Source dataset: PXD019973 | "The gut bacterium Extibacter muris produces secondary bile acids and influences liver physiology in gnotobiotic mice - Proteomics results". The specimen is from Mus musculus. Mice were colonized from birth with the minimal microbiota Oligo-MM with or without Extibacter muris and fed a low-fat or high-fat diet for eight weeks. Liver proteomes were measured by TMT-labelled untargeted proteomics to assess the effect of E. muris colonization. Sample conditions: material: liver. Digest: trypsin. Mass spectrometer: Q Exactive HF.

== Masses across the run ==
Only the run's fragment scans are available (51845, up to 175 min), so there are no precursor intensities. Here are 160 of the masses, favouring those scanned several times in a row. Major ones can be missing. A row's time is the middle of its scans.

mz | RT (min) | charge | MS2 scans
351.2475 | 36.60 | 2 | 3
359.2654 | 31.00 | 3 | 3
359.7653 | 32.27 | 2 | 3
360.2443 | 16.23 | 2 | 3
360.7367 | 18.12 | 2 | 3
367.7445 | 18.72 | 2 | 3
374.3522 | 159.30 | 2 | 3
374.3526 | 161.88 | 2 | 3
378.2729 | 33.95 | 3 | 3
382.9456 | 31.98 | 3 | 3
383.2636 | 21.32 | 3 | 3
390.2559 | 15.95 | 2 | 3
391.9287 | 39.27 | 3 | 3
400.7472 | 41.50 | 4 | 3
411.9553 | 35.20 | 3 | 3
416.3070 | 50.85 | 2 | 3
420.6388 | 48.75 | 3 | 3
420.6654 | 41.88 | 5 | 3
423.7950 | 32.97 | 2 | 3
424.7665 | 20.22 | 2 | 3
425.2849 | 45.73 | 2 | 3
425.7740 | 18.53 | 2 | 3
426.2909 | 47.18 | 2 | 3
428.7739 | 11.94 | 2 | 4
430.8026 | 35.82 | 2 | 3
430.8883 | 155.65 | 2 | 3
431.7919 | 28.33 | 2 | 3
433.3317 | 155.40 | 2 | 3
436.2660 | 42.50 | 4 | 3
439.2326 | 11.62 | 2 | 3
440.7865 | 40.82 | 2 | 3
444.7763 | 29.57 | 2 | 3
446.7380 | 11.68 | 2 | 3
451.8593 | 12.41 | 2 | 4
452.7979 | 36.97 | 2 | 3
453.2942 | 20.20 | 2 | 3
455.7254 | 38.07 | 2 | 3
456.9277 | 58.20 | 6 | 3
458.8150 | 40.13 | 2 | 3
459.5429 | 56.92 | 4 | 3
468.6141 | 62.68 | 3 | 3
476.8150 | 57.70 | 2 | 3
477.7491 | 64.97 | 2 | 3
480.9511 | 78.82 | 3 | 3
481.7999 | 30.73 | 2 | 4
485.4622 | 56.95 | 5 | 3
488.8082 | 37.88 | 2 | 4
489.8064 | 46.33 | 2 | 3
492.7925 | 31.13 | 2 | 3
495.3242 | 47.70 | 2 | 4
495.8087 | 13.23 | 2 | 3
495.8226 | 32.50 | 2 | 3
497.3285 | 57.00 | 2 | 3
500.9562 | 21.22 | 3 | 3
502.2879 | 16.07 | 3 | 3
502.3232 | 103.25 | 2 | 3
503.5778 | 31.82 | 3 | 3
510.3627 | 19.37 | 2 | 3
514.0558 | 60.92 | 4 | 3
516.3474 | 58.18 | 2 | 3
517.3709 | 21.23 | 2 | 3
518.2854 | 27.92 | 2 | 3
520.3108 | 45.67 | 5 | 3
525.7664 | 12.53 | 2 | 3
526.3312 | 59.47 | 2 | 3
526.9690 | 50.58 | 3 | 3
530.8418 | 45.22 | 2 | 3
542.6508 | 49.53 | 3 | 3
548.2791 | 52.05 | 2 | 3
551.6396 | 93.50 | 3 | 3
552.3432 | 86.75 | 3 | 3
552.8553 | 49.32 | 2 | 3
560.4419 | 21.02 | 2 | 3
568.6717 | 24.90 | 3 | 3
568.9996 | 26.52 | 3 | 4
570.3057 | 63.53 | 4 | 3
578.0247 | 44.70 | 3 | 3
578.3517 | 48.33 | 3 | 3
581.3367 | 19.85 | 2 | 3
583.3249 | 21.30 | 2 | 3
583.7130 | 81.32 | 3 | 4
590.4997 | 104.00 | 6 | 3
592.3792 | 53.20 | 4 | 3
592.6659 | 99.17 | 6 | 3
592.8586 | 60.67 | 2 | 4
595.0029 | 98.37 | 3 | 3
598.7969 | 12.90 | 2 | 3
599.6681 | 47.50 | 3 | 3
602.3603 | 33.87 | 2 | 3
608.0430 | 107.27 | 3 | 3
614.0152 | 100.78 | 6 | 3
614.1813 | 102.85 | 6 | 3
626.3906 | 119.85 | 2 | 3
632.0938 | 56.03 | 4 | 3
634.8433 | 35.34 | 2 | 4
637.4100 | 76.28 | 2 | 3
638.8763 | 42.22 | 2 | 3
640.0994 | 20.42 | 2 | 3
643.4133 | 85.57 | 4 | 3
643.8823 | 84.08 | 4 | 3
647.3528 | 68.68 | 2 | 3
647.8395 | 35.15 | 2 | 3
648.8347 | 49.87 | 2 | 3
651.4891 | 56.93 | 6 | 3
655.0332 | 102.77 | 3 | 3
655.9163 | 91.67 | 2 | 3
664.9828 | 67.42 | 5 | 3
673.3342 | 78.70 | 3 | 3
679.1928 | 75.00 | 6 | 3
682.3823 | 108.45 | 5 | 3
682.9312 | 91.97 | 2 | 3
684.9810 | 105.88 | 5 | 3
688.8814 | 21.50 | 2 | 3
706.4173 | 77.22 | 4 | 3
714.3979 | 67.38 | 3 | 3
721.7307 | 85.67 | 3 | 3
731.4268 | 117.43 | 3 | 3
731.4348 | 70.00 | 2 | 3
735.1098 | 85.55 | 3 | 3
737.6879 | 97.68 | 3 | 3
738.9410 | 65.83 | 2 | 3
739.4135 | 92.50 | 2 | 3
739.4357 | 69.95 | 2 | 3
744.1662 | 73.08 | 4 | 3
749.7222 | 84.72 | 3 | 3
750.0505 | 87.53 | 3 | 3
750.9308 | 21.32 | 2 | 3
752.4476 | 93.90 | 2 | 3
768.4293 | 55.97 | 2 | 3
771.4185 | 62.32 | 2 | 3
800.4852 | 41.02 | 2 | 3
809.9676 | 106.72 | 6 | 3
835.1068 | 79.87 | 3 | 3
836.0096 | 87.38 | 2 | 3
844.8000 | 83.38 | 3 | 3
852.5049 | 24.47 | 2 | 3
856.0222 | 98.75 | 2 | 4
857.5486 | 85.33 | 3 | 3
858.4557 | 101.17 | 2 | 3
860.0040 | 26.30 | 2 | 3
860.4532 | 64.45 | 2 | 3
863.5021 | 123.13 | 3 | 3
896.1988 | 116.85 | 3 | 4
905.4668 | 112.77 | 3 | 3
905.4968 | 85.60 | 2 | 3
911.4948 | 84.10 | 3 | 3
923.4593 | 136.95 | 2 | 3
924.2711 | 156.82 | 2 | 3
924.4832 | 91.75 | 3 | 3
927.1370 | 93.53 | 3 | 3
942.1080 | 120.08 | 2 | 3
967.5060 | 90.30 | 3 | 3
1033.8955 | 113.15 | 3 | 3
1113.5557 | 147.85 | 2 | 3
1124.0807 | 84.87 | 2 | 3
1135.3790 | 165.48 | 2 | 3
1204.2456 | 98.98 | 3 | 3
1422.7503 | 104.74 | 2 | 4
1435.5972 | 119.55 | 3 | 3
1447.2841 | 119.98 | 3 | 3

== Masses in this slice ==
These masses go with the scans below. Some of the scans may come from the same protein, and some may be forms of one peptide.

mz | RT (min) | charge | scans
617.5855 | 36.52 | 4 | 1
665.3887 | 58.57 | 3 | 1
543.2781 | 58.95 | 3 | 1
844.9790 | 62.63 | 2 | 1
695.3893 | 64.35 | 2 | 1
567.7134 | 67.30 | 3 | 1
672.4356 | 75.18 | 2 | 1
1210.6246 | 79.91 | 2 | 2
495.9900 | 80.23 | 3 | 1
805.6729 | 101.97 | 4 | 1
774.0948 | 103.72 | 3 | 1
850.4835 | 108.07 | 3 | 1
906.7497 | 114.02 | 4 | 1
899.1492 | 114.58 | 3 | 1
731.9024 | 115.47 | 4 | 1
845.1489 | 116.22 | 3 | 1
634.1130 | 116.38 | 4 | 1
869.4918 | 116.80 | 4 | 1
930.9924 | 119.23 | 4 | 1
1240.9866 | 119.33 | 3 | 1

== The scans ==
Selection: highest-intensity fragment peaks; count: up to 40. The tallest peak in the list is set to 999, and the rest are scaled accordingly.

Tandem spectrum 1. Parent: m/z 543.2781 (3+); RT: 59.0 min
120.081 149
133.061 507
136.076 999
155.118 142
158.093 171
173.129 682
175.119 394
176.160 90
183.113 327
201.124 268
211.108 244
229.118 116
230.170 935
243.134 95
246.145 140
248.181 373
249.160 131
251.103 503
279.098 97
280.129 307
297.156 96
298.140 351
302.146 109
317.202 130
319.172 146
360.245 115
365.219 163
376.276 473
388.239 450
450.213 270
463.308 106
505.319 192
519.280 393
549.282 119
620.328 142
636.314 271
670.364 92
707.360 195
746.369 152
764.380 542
Peaks accounted for: 230.170: cleaved tag, 764.380: b(6), 388.239: b(2), 175.119: y(1), 519.280: b(3), 636.314: y(6), 450.213: y(4), 707.360: b(5), 158.093: y(1)-NH3, 746.369: b(6)-H2O, 319.172: y(3), 620.328: b(4), 317.202: b(1), 549.282: y(5), 360.245: a(2), 302.146: y(3)-NH3
First choice: [TMT6plex]-SAMTSGVQSVMGSR selected as M+1
Posterior probability: 0.98
Protein: Perilipin-3 (Plin3, Q9DBG5)

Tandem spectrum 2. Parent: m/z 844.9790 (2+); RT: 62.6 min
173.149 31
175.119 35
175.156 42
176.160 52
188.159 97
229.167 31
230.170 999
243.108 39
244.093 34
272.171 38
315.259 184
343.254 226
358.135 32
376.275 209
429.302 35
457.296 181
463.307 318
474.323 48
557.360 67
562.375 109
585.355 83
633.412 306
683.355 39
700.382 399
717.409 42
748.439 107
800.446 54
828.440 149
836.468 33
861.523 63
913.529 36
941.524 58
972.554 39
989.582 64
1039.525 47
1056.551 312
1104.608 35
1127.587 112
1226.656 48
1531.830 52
Peaks accounted for: 230.170: cleaved tag, 700.382: b(4), 463.307: y(2), 1056.551: b(7), 633.412: y(4), 343.254: b(1), 376.275: y(1), 315.259: a(1), 457.296: b(2), 828.440: b(5), 1127.587: b(8), 562.375: y(3), 748.439: y(5), 585.355: b(3), 557.360: a(3), 989.582: y(7), 861.523: y(6), 941.524: b(6), 800.446: a(5), 1226.656: b(9), 1039.525: b(7)-NH3, 683.355: b(4)-NH3, 243.108: int(NQ), 972.554: y(7)-NH3, 913.529: a(6), 429.302: a(2), 1104.608: y(8), 244.093: int(QD), 836.468: prec-NH3^2, 358.135: int(NQD)
First choice: [TMT6plex]-LNQDQLDAVSK[TMT6plex]
Posterior probability: 0.99
Protein: Caprin-1 (Caprin1, Q60865)

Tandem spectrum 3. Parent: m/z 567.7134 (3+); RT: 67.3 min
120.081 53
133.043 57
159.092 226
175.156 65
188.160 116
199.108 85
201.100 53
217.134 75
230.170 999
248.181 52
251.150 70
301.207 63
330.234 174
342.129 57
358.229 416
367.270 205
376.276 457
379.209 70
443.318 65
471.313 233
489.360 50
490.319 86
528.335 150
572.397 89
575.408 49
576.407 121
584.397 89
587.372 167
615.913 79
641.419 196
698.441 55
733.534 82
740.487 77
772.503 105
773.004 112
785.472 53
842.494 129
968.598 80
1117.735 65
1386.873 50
Peaks accounted for: 230.170: cleaved tag, 376.276: y(1), 358.229: b(1), 471.313: b(2), 367.270: y(2)^2, 641.419: b(4), 330.234: a(1), 584.397: b(3), 733.534: y(2), 968.598: b(7), 615.913: y(7)^2, 740.487: b(5), 443.318: a(2), 1117.735: y(6)
First choice: [TMT6plex]-QILGVIDK[TMT6plex]K[TMT6plex]
Posterior probability: 0.99
Protein: Caprin-1 (Caprin1, Q60865)

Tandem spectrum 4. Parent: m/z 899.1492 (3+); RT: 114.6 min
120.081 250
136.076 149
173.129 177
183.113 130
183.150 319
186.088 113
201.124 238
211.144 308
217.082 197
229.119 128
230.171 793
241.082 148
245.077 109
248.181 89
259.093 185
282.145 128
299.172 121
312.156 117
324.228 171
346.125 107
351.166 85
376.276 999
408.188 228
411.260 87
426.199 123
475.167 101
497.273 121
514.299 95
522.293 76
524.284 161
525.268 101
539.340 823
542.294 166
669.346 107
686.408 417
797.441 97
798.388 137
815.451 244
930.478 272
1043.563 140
Peaks accounted for: 376.276: y(1), 539.340: y(2), 230.171: cleaved tag, 686.408: y(3), 183.150: int(PI-CO), 211.144: int(PI), 930.478: y(5), 120.081: F immonium, 815.451: y(4), 201.124: int(LS), 217.082: int(SE), 259.093: int(EE), 173.129: int(LS-CO), 324.228: int(PIL), 542.294: b(6), 524.284: b(6)-H2O, 136.076: Y immonium, 241.082: int(EE-H2O), 1043.563: y(6), 183.113: int(LS-H2O), 282.145: b(3)-NH3, 229.119: int(LD), 426.199: b(5)-NH3, 299.172: b(3), 186.088: b(2), 245.077: int(DE), 346.125: int(SEE), 669.346: int(PILSEE), 475.167: int(SEEE), 525.268: b(6)-NH3, 797.441: y(4)-H2O, 514.299: a(6), 411.260: int(PILS)
First choice: QGLSGVPILSEEELSLLDEFYK[TMT6plex]
Posterior probability: 0.90
Protein: Caprin-1 (Caprin1, Q60865)

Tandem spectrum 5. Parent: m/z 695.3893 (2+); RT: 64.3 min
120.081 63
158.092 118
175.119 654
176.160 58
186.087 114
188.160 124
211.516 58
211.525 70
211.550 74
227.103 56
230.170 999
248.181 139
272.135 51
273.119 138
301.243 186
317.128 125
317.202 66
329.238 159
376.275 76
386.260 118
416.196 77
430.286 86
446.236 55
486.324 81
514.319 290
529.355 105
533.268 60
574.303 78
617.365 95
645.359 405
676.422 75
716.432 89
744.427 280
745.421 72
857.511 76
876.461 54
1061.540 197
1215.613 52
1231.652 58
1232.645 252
Peaks accounted for: 230.170: cleaved tag, 175.119: y(1), 645.359: b(4), 514.319: b(3), 744.427: b(5), 1061.540: y(10), 301.243: a(1), 329.238: b(1), 273.119: y(2)-NH3, 317.128: int(GQM), 386.260: b(2), 158.092: y(1)-NH3, 186.087: int(GQ), 617.365: a(4), 716.432: a(5), 486.324: a(3), 416.196: int(GQMV), 857.511: b(6), 745.421: y(7), 533.268: y(5), 446.236: y(4), 876.461: y(8), 272.135: y(2)-H2O
First choice: [TMT6plex]-VGQMVISGVDR
Posterior probability: 0.99
Protein: Perilipin-3 (Plin3, Q9DBG5)

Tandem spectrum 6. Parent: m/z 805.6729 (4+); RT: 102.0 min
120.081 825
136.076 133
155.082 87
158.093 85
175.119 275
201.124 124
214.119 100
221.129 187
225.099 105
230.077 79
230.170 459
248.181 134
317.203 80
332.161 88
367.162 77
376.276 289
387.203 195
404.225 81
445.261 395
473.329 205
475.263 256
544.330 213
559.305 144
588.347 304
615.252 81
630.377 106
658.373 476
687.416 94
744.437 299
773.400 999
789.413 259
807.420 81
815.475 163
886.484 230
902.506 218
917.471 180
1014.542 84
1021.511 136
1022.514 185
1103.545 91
Peaks accounted for: 773.400: b(5), 120.081: F immonium, 658.373: b(4), 230.170: cleaved tag, 445.261: b(2), 588.347: y(5), 744.437: y(7), 175.119: y(1), 475.263: y(4), 886.484: b(6), 902.506: y(9), 544.330: b(3), 387.203: y(3)-NH3, 815.475: y(8), 201.124: int(LS), 630.377: a(4), 225.099: int(HS), 214.119: int(VN), 687.416: y(6), 158.093: y(1)-NH3, 1014.542: b(7), 404.225: y(3), 317.203: b(1), 230.077: int(ND)
First choice: [TMT6plex]-SQVNDLQATFSGIHSFQDLSAGVLAQTR
Posterior probability: 0.99
Protein: Perilipin-3 (Plin3, Q9DBG5)

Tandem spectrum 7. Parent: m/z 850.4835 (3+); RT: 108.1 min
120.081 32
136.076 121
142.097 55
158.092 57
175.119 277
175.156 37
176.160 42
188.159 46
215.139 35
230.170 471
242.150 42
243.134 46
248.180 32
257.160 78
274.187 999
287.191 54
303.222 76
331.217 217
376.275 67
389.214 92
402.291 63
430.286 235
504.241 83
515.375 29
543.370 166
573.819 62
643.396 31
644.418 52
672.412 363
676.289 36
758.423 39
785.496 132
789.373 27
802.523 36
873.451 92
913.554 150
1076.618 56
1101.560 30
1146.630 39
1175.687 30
Peaks accounted for: 274.187: y(2), 230.170: cleaved tag, 672.412: b(4), 175.119: y(1), 430.286: b(2), 331.217: b(1), 543.370: b(3), 913.554: b(6), 785.496: b(5), 136.076: Y immonium, 389.214: y(3), 504.241: y(4), 257.160: y(2)-NH3, 303.222: a(1), 402.291: a(2), 573.819: y(8)^2, 158.092: y(1)-NH3, 1076.618: b(7), 644.418: a(4), 243.134: int(LE), 242.150: int(LQ), 1146.630: y(8), 676.289: y(6), 215.139: int(LE-CO), 643.396: int(DK[TMT6plex]LG), 1175.687: b(8), 515.375: a(3), 789.373: y(7)
First choice: [TMT6plex]-TVLELQYVLDK[TMT6plex]LGDDDVR
Posterior probability: 0.99
Protein: Caprin-1 (Caprin1, Q60865)

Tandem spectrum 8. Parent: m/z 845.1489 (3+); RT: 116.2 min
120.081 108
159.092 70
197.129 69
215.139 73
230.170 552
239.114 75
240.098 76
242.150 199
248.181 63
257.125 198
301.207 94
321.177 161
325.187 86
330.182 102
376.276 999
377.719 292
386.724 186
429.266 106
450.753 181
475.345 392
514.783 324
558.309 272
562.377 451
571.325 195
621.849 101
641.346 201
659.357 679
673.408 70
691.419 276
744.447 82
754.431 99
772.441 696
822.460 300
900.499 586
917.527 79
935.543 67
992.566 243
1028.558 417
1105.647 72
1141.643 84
Peaks accounted for: 376.276: y(1), 772.441: b(5), 659.357: b(4), 900.499: b(6), 230.170: cleaved tag, 562.377: y(3), 1028.558: b(7), 475.345: y(2), 822.460: y(5), 691.419: y(4), 558.309: b(3), 992.566: y(7), 641.346: b(4)-H2O, 242.150: int(LQ), 257.125: int(QQ), 429.266: b(2), 754.431: b(5)-H2O, 301.207: b(1), 1141.643: b(8), 744.447: y(12)-H2O^2, 917.527: y(6)-H2O, 215.139: int(TL), 1105.647: y(8), 673.408: y(4)-H2O, 197.129: int(TL-H2O), 935.543: y(6)
First choice: [TMT6plex]-AQETLQQLTSVLGLMESVK[TMT6plex]
Posterior probability: 0.99
Protein: Perilipin-3 (Plin3, Q9DBG5)

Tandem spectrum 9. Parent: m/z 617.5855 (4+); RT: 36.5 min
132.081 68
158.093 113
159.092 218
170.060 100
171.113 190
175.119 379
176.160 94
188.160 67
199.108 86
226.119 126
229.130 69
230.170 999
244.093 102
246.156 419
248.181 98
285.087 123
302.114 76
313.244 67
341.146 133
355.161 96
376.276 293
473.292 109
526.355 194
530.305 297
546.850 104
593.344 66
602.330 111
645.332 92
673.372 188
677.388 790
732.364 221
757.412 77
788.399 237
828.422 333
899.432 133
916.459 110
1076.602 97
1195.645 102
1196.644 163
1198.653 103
Peaks accounted for: 230.170: cleaved tag, 677.388: y(10)^2, 246.156: y(2), 175.119: y(1), 828.422: y(7), 526.355: int(PAK[TMT6plex]), 171.113: a(2), 673.372: int(DAEK[TMT6plex]), 341.146: int(PQD), 158.093: y(1)-NH3, 602.330: y(5), 355.161: int(PEQ), 199.108: b(2), 229.130: y(2)-NH3, 593.344: y(8)^2
First choice: TPQDAEK[TMT6plex]DPAK[TMT6plex]PEQVEAR
Posterior probability: 0.90
Protein: Perilipin-3 (Plin3, Q9DBG5)

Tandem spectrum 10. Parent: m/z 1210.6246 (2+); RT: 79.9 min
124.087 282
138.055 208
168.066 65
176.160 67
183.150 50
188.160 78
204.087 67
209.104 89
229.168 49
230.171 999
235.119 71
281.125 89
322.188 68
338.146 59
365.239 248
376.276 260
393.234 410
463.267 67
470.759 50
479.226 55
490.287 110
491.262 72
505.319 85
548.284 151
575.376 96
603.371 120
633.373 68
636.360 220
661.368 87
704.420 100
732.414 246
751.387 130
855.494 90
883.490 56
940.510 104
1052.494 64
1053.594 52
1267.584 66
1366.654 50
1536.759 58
Peaks accounted for: nothing assigned
First choice: no confident match

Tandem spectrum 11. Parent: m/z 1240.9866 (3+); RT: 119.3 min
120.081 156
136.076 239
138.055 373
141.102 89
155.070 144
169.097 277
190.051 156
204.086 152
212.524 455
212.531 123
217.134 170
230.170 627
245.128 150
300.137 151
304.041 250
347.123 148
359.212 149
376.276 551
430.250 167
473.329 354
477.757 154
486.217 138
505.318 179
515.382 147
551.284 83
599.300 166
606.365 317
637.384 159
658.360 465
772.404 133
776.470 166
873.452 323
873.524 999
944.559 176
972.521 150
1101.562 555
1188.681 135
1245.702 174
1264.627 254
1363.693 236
Peaks accounted for: 873.524: y(6), 230.170: cleaved tag, 1101.562: b(8), 376.276: y(1), 658.360: b(4), 873.452: b(6), 606.365: y(3), 169.097: int(PA), 1264.627: b(9), 136.076: Y immonium, 1363.693: b(10), 505.318: y(2), 944.559: y(7), 1245.702: y(10), 217.134: int(PF-CO), 430.250: b(2), 776.470: y(5), 599.300: int(PAMWL), 120.081: F immonium, 300.137: int(PAM), 245.128: int(PF), 972.521: b(7), 359.212: b(1), 486.217: int(PAMW), 1188.681: y(9), 772.404: b(5), 141.102: int(PA-CO)
First choice: [TMT6plex]-EALDNTVEYVAQNTPAMWLVGPFAPGITEK[TMT6plex] selected as M+1
Posterior probability: 0.95
Protein: Perilipin-3 (Plin3, Q9DBG5)

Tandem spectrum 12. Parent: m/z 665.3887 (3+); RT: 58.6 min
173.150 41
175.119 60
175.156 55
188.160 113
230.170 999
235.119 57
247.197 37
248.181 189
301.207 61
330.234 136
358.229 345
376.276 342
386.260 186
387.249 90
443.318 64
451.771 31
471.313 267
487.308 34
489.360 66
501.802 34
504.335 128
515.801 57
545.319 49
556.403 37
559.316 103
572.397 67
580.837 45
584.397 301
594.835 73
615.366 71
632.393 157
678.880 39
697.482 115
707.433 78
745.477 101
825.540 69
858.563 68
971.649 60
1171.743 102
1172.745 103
Peaks accounted for: 230.170: cleaved tag, 376.276: y(1), 559.316: b(6)^2, 387.249: b(3)^2, 707.433: y(4), 594.835: b(7)^2, 489.360: y(2), 301.207: b(1), 515.801: b(5)^2, 678.880: b(9)-H2O^2, 451.771: b(4)^2
First choice: [TMT6plex]-AK[TMT6plex]DEQSAVSMLK[TMT6plex]
Posterior probability: 0.99
Protein: Spectrin beta chain, non-erythrocytic 1 (Sptbn1, Q62261)

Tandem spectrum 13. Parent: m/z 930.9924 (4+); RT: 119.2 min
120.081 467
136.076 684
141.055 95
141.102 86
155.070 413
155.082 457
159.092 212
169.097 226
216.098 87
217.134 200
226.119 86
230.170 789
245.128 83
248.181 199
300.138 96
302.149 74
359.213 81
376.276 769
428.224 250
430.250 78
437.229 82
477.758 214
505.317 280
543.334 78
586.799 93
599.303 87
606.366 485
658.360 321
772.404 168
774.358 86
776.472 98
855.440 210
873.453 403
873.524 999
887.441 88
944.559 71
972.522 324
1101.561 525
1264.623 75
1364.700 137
Peaks accounted for: 873.524: y(6), 230.170: cleaved tag, 376.276: y(1), 136.076: Y immonium, 1101.561: b(8), 606.366: y(3), 120.081: F immonium, 155.082: int(GP), 873.453: b(6), 972.522: b(7), 658.360: b(4), 505.317: y(2), 169.097: int(PA), 159.092: W immonium, 855.440: b(6)-H2O, 217.134: int(PF-CO), 772.404: b(5), 776.472: y(5), 300.138: int(PAM), 216.098: int(NT), 599.303: int(PAMWL), 141.102: int(PA-CO), 226.119: int(APG), 245.128: int(PF), 359.213: b(1), 430.250: b(2), 543.334: b(3), 1264.623: b(9), 302.149: int(GPF), 944.559: y(7)
First choice: [TMT6plex]-EALDNTVEYVAQNTPAMWLVGPFAPGITEK[TMT6plex] selected as M+1
Posterior probability: 0.95
Protein: Perilipin-3 (Plin3, Q9DBG5)

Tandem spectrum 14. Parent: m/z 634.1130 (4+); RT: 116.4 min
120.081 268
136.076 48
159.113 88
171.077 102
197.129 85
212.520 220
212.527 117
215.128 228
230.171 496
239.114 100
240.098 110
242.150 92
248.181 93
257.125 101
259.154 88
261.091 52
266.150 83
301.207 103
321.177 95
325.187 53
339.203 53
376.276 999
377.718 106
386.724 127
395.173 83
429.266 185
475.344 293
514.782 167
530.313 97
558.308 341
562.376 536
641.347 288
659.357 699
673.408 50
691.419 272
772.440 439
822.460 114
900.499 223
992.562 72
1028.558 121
The same neutral mass as scan 8, at another charge and at about the same time. Recurring here: scan 8's b(6), b(7), y(1), y(2), y(3), y(4), y(5) and y(7).
Peaks accounted for: 376.276: y(1), 659.357: b(4), 562.376: y(3), 230.171: cleaved tag, 772.440: b(5), 558.308: b(3), 475.344: y(2), 641.347: b(4)-H2O, 691.419: y(4), 900.499: b(6), 429.266: b(2), 1028.558: b(7), 822.460: y(5), 301.207: b(1), 257.125: int(QQ), 530.313: a(3), 242.150: int(LQ), 992.562: y(7), 261.091: int(ME), 673.408: y(4)-H2O
First choice: [TMT6plex]-AQETLQQLTSVLGLMESVK[TMT6plex]
Posterior probability: 0.99
Protein: Perilipin-3 (Plin3, Q9DBG5)

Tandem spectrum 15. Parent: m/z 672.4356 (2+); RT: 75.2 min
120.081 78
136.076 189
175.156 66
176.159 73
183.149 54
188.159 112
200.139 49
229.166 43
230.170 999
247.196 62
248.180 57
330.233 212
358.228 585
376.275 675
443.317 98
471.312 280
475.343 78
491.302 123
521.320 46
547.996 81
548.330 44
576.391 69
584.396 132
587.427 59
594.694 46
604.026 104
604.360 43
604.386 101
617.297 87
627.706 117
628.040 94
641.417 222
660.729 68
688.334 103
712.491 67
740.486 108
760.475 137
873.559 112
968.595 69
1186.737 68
Relative to scan 3, this peptide measures about 357.26 Da lighter. The peaks in common include scan 3's b(1), b(2), b(3), b(4), b(5), b(7) and y(1). Shifted by that mass: scan 3's y(6) to 760.475 (y(5) here).
Peaks accounted for: 230.170: cleaved tag, 376.275: y(1), 358.228: b(1), 471.312: b(2), 641.417: b(4), 330.233: a(1), 760.475: y(5), 584.396: b(3), 491.302: y(2), 873.559: y(6), 740.486: b(5), 604.386: y(3), 443.317: a(2), 968.595: b(7), 712.491: a(5)
First choice: [TMT6plex]-QILGVIDK[TMT6plex]
Posterior probability: 0.99
Protein: Caprin-1 (Caprin1, Q60865)

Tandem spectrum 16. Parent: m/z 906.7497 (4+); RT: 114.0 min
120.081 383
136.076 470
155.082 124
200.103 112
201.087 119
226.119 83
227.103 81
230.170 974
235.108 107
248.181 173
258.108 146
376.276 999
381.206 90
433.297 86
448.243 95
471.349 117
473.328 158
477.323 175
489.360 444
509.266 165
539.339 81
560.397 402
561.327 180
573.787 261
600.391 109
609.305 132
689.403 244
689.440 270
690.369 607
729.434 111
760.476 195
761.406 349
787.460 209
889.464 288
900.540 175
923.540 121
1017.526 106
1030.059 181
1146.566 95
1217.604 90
Peaks accounted for: 376.276: y(1), 230.170: cleaved tag, 690.369: b(4), 136.076: Y immonium, 489.360: y(2), 560.397: y(3), 761.406: b(5), 889.464: b(6), 689.440: y(4), 760.476: y(5), 1030.059: b(14)^2, 561.327: b(3), 258.108: int(QE), 923.540: y(6), 201.087: int(EA), 471.349: y(2)-H2O, 200.103: int(AQ), 729.434: int(EELK[TMT6plex]), 600.391: int(ELK[TMT6plex]), 235.108: int(YA), 1017.526: b(7), 448.243: b(2), 1146.566: b(8), 1217.604: b(9)
First choice: [TMT6plex]-SMLEAQQEALEELK[TMT6plex]LESAELYAEAIK[TMT6plex]
Posterior probability: 0.99
Protein: Large ribosomal subunit protein mL40 (Mrpl40, Q9Z2Q5)

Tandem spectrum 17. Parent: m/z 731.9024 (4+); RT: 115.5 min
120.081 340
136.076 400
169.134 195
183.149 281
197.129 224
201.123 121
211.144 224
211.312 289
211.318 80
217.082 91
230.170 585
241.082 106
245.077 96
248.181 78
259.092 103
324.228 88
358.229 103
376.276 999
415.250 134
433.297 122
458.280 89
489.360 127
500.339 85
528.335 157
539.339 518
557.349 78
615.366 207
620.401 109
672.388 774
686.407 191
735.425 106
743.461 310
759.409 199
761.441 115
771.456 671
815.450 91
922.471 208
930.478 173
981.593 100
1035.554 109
Relative to scan 4, the neutral mass is about 229.15 Da heavier. The peaks in common include that scan's y(1), y(2), y(3), y(4) and y(5). Shifted by that mass: that scan's b(2) to 415.250, b(3) to 528.335, b(6) to 771.456.
Peaks accounted for: 376.276: y(1), 672.388: b(5), 771.456: b(6), 230.170: cleaved tag, 539.339: y(2), 136.076: Y immonium, 120.081: F immonium, 743.461: a(6), 183.149: int(PI-CO), 211.144: int(PI), 197.129: int(VP), 615.366: b(4), 169.134: int(VP-CO), 686.407: y(3), 930.478: y(5), 528.335: b(3), 415.250: b(2), 201.123: int(LS), 241.082: int(EE-H2O), 358.229: b(1), 259.092: int(EE), 981.593: b(8), 245.077: int(DE), 815.450: y(4), 217.082: int(SE), 324.228: int(PIL), 500.339: a(3)
First choice: [TMT6plex]-QGLSGVPILSEEELSLLDEFYK[TMT6plex]
Posterior probability: 0.99
Protein: Caprin-1 (Caprin1, Q60865)

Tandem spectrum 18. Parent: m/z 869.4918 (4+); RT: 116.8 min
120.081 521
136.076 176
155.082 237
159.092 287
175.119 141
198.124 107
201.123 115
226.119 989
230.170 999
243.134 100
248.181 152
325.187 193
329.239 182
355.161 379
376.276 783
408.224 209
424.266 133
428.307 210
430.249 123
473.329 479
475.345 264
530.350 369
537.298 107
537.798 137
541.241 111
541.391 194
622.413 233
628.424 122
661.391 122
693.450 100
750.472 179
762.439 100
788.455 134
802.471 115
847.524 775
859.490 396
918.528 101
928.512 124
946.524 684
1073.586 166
Peaks accounted for: 230.170: cleaved tag, 226.119: int(PQ), 376.276: y(1), 847.524: y(6), 946.524: b(7), 120.081: F immonium, 859.490: b(6), 355.161: int(PQE), 159.092: W immonium, 475.345: y(2), 155.082: int(PG), 622.413: y(3), 428.307: b(2), 541.391: b(3), 325.187: int(PQV), 329.239: b(1), 750.472: y(5), 788.455: b(5), 424.266: y(6)^2, 928.512: b(7)-H2O, 628.424: b(4), 201.123: int(LS), 541.241: int(PQEW), 198.124: int(PQ-CO), 918.528: a(7), 243.134: int(LE), 693.450: y(4)
First choice: [TMT6plex]-VVLSC[Carbamidomethyl]ASPQVTFLELTPQEWLPGAFVK[TMT6plex]
Posterior probability: 0.90
Protein: Pyridine nucleotide-disulfide oxidoreductase domain-containing protein 2 (Pyroxd2, B9EIT1)

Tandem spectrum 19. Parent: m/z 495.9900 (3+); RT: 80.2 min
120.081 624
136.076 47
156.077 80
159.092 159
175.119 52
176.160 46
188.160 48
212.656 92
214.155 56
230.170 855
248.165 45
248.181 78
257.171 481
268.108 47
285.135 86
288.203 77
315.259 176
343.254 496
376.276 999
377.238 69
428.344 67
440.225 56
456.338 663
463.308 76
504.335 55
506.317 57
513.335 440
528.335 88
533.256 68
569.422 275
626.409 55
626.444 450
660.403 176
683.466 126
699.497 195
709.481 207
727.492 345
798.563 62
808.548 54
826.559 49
Peaks accounted for: 376.276: y(1), 230.170: cleaved tag, 456.338: b(2), 120.081: F immonium, 343.254: b(1), 257.171: y(2)^2, 626.444: b(4), 513.335: y(2), 727.492: b(5), 569.422: b(3), 709.481: b(5)-H2O, 699.497: a(5), 660.403: y(3), 315.259: a(1), 285.135: int(FH), 428.344: a(2), 798.563: a(6), 808.548: b(6)-H2O, 826.559: b(6)
First choice: [TMT6plex]-LLIGTVFHK[TMT6plex]
Posterior probability: 0.99
Protein: Serum paraoxonase/arylesterase 1 (Pon1, P52430)

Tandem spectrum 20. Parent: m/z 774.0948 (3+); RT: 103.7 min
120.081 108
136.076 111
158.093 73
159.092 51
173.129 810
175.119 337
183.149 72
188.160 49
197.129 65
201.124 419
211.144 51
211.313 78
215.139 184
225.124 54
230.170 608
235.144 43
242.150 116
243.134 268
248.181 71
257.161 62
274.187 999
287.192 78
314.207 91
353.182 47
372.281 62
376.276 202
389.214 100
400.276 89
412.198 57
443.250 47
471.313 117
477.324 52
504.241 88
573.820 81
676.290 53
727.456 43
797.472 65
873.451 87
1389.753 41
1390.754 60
Compared with scan 7, this peptide measures about 229.17 Da lighter. Recurring here: scan 7's y(1), y(2), y(3), y(4), y(6) and y(8)^2. Moved by the same mass: that scan's b(2) to 201.124, b(3) to 314.207, b(4) to 443.250.
Peaks accounted for: 274.187: y(2), 173.129: a(2), 230.170: cleaved tag, 201.124: b(2), 175.119: y(1), 243.134: int(LE), 215.139: int(LE-CO), 242.150: int(LQ), 136.076: Y immonium, 389.214: y(3), 314.207: b(3), 504.241: y(4), 573.820: y(8)^2, 158.093: y(1)-NH3, 257.161: y(2)-NH3, 225.124: int(LE-H2O), 676.290: y(6), 443.250: b(4)
First choice: TVLELQYVLDK[TMT6plex]LGDDDVR
Posterior probability: 0.99
Protein: Caprin-1 (Caprin1, Q60865)

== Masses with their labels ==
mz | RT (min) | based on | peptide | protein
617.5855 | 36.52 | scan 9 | TPQDAEK[TMT6plex]DPAK[TMT6plex]PEQVEAR | Plin3
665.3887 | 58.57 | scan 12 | [TMT6plex]-AK[TMT6plex]DEQSAVSMLK[TMT6plex] | Sptbn1
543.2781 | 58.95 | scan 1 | [TMT6plex]-SAMTSGVQSVMGSR selected as M+1 | Plin3
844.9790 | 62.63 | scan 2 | [TMT6plex]-LNQDQLDAVSK[TMT6plex] | Caprin1
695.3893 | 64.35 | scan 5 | [TMT6plex]-VGQMVISGVDR | Plin3
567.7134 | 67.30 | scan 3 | [TMT6plex]-QILGVIDK[TMT6plex]K[TMT6plex] | Caprin1
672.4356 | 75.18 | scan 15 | [TMT6plex]-QILGVIDK[TMT6plex] | Caprin1
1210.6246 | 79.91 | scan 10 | unknown | -
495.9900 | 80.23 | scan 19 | [TMT6plex]-LLIGTVFHK[TMT6plex] | Pon1
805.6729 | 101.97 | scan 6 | [TMT6plex]-SQVNDLQATFSGIHSFQDLSAGVLAQTR | Plin3
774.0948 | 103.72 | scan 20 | TVLELQYVLDK[TMT6plex]LGDDDVR | Caprin1
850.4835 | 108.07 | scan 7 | [TMT6plex]-TVLELQYVLDK[TMT6plex]LGDDDVR | Caprin1
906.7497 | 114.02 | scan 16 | [TMT6plex]-SMLEAQQEALEELK[TMT6plex]LESAELYAEAIK[TMT6plex] | Mrpl40
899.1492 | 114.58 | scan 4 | QGLSGVPILSEEELSLLDEFYK[TMT6plex] | Caprin1
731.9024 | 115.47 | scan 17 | [TMT6plex]-QGLSGVPILSEEELSLLDEFYK[TMT6plex] | Caprin1
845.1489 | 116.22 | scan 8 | [TMT6plex]-AQETLQQLTSVLGLMESVK[TMT6plex] | Plin3
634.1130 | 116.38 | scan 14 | [TMT6plex]-AQETLQQLTSVLGLMESVK[TMT6plex] | Plin3
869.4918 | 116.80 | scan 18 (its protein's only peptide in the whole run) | [TMT6plex]-VVLSC[Carbamidomethyl]ASPQVTFLELTPQEWLPGAFVK[TMT6plex] | Pyroxd2 (rests on one peptide)
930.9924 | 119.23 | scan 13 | [TMT6plex]-EALDNTVEYVAQNTPAMWLVGPFAPGITEK[TMT6plex] selected as M+1 | Plin3
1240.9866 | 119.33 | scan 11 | [TMT6plex]-EALDNTVEYVAQNTPAMWLVGPFAPGITEK[TMT6plex] selected as M+1 | Plin3

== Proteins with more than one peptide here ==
- Scans 1, 5, 6, 8, 9, 11, 13 and 14: 6 peptides of Perilipin-3 (Plin3, Q9DBG5). These scans cover residues 171-195, 269-287, 312-329, 368-395 and 403-432 of its 437 residues.
- Scans 2, 3, 4, 7, 15, 17 and 20: 5 peptides of Caprin-1 (Caprin1, Q60865). These scans cover residues 54-62, 86-96, 146-163 and 168-189 of its 707 residues.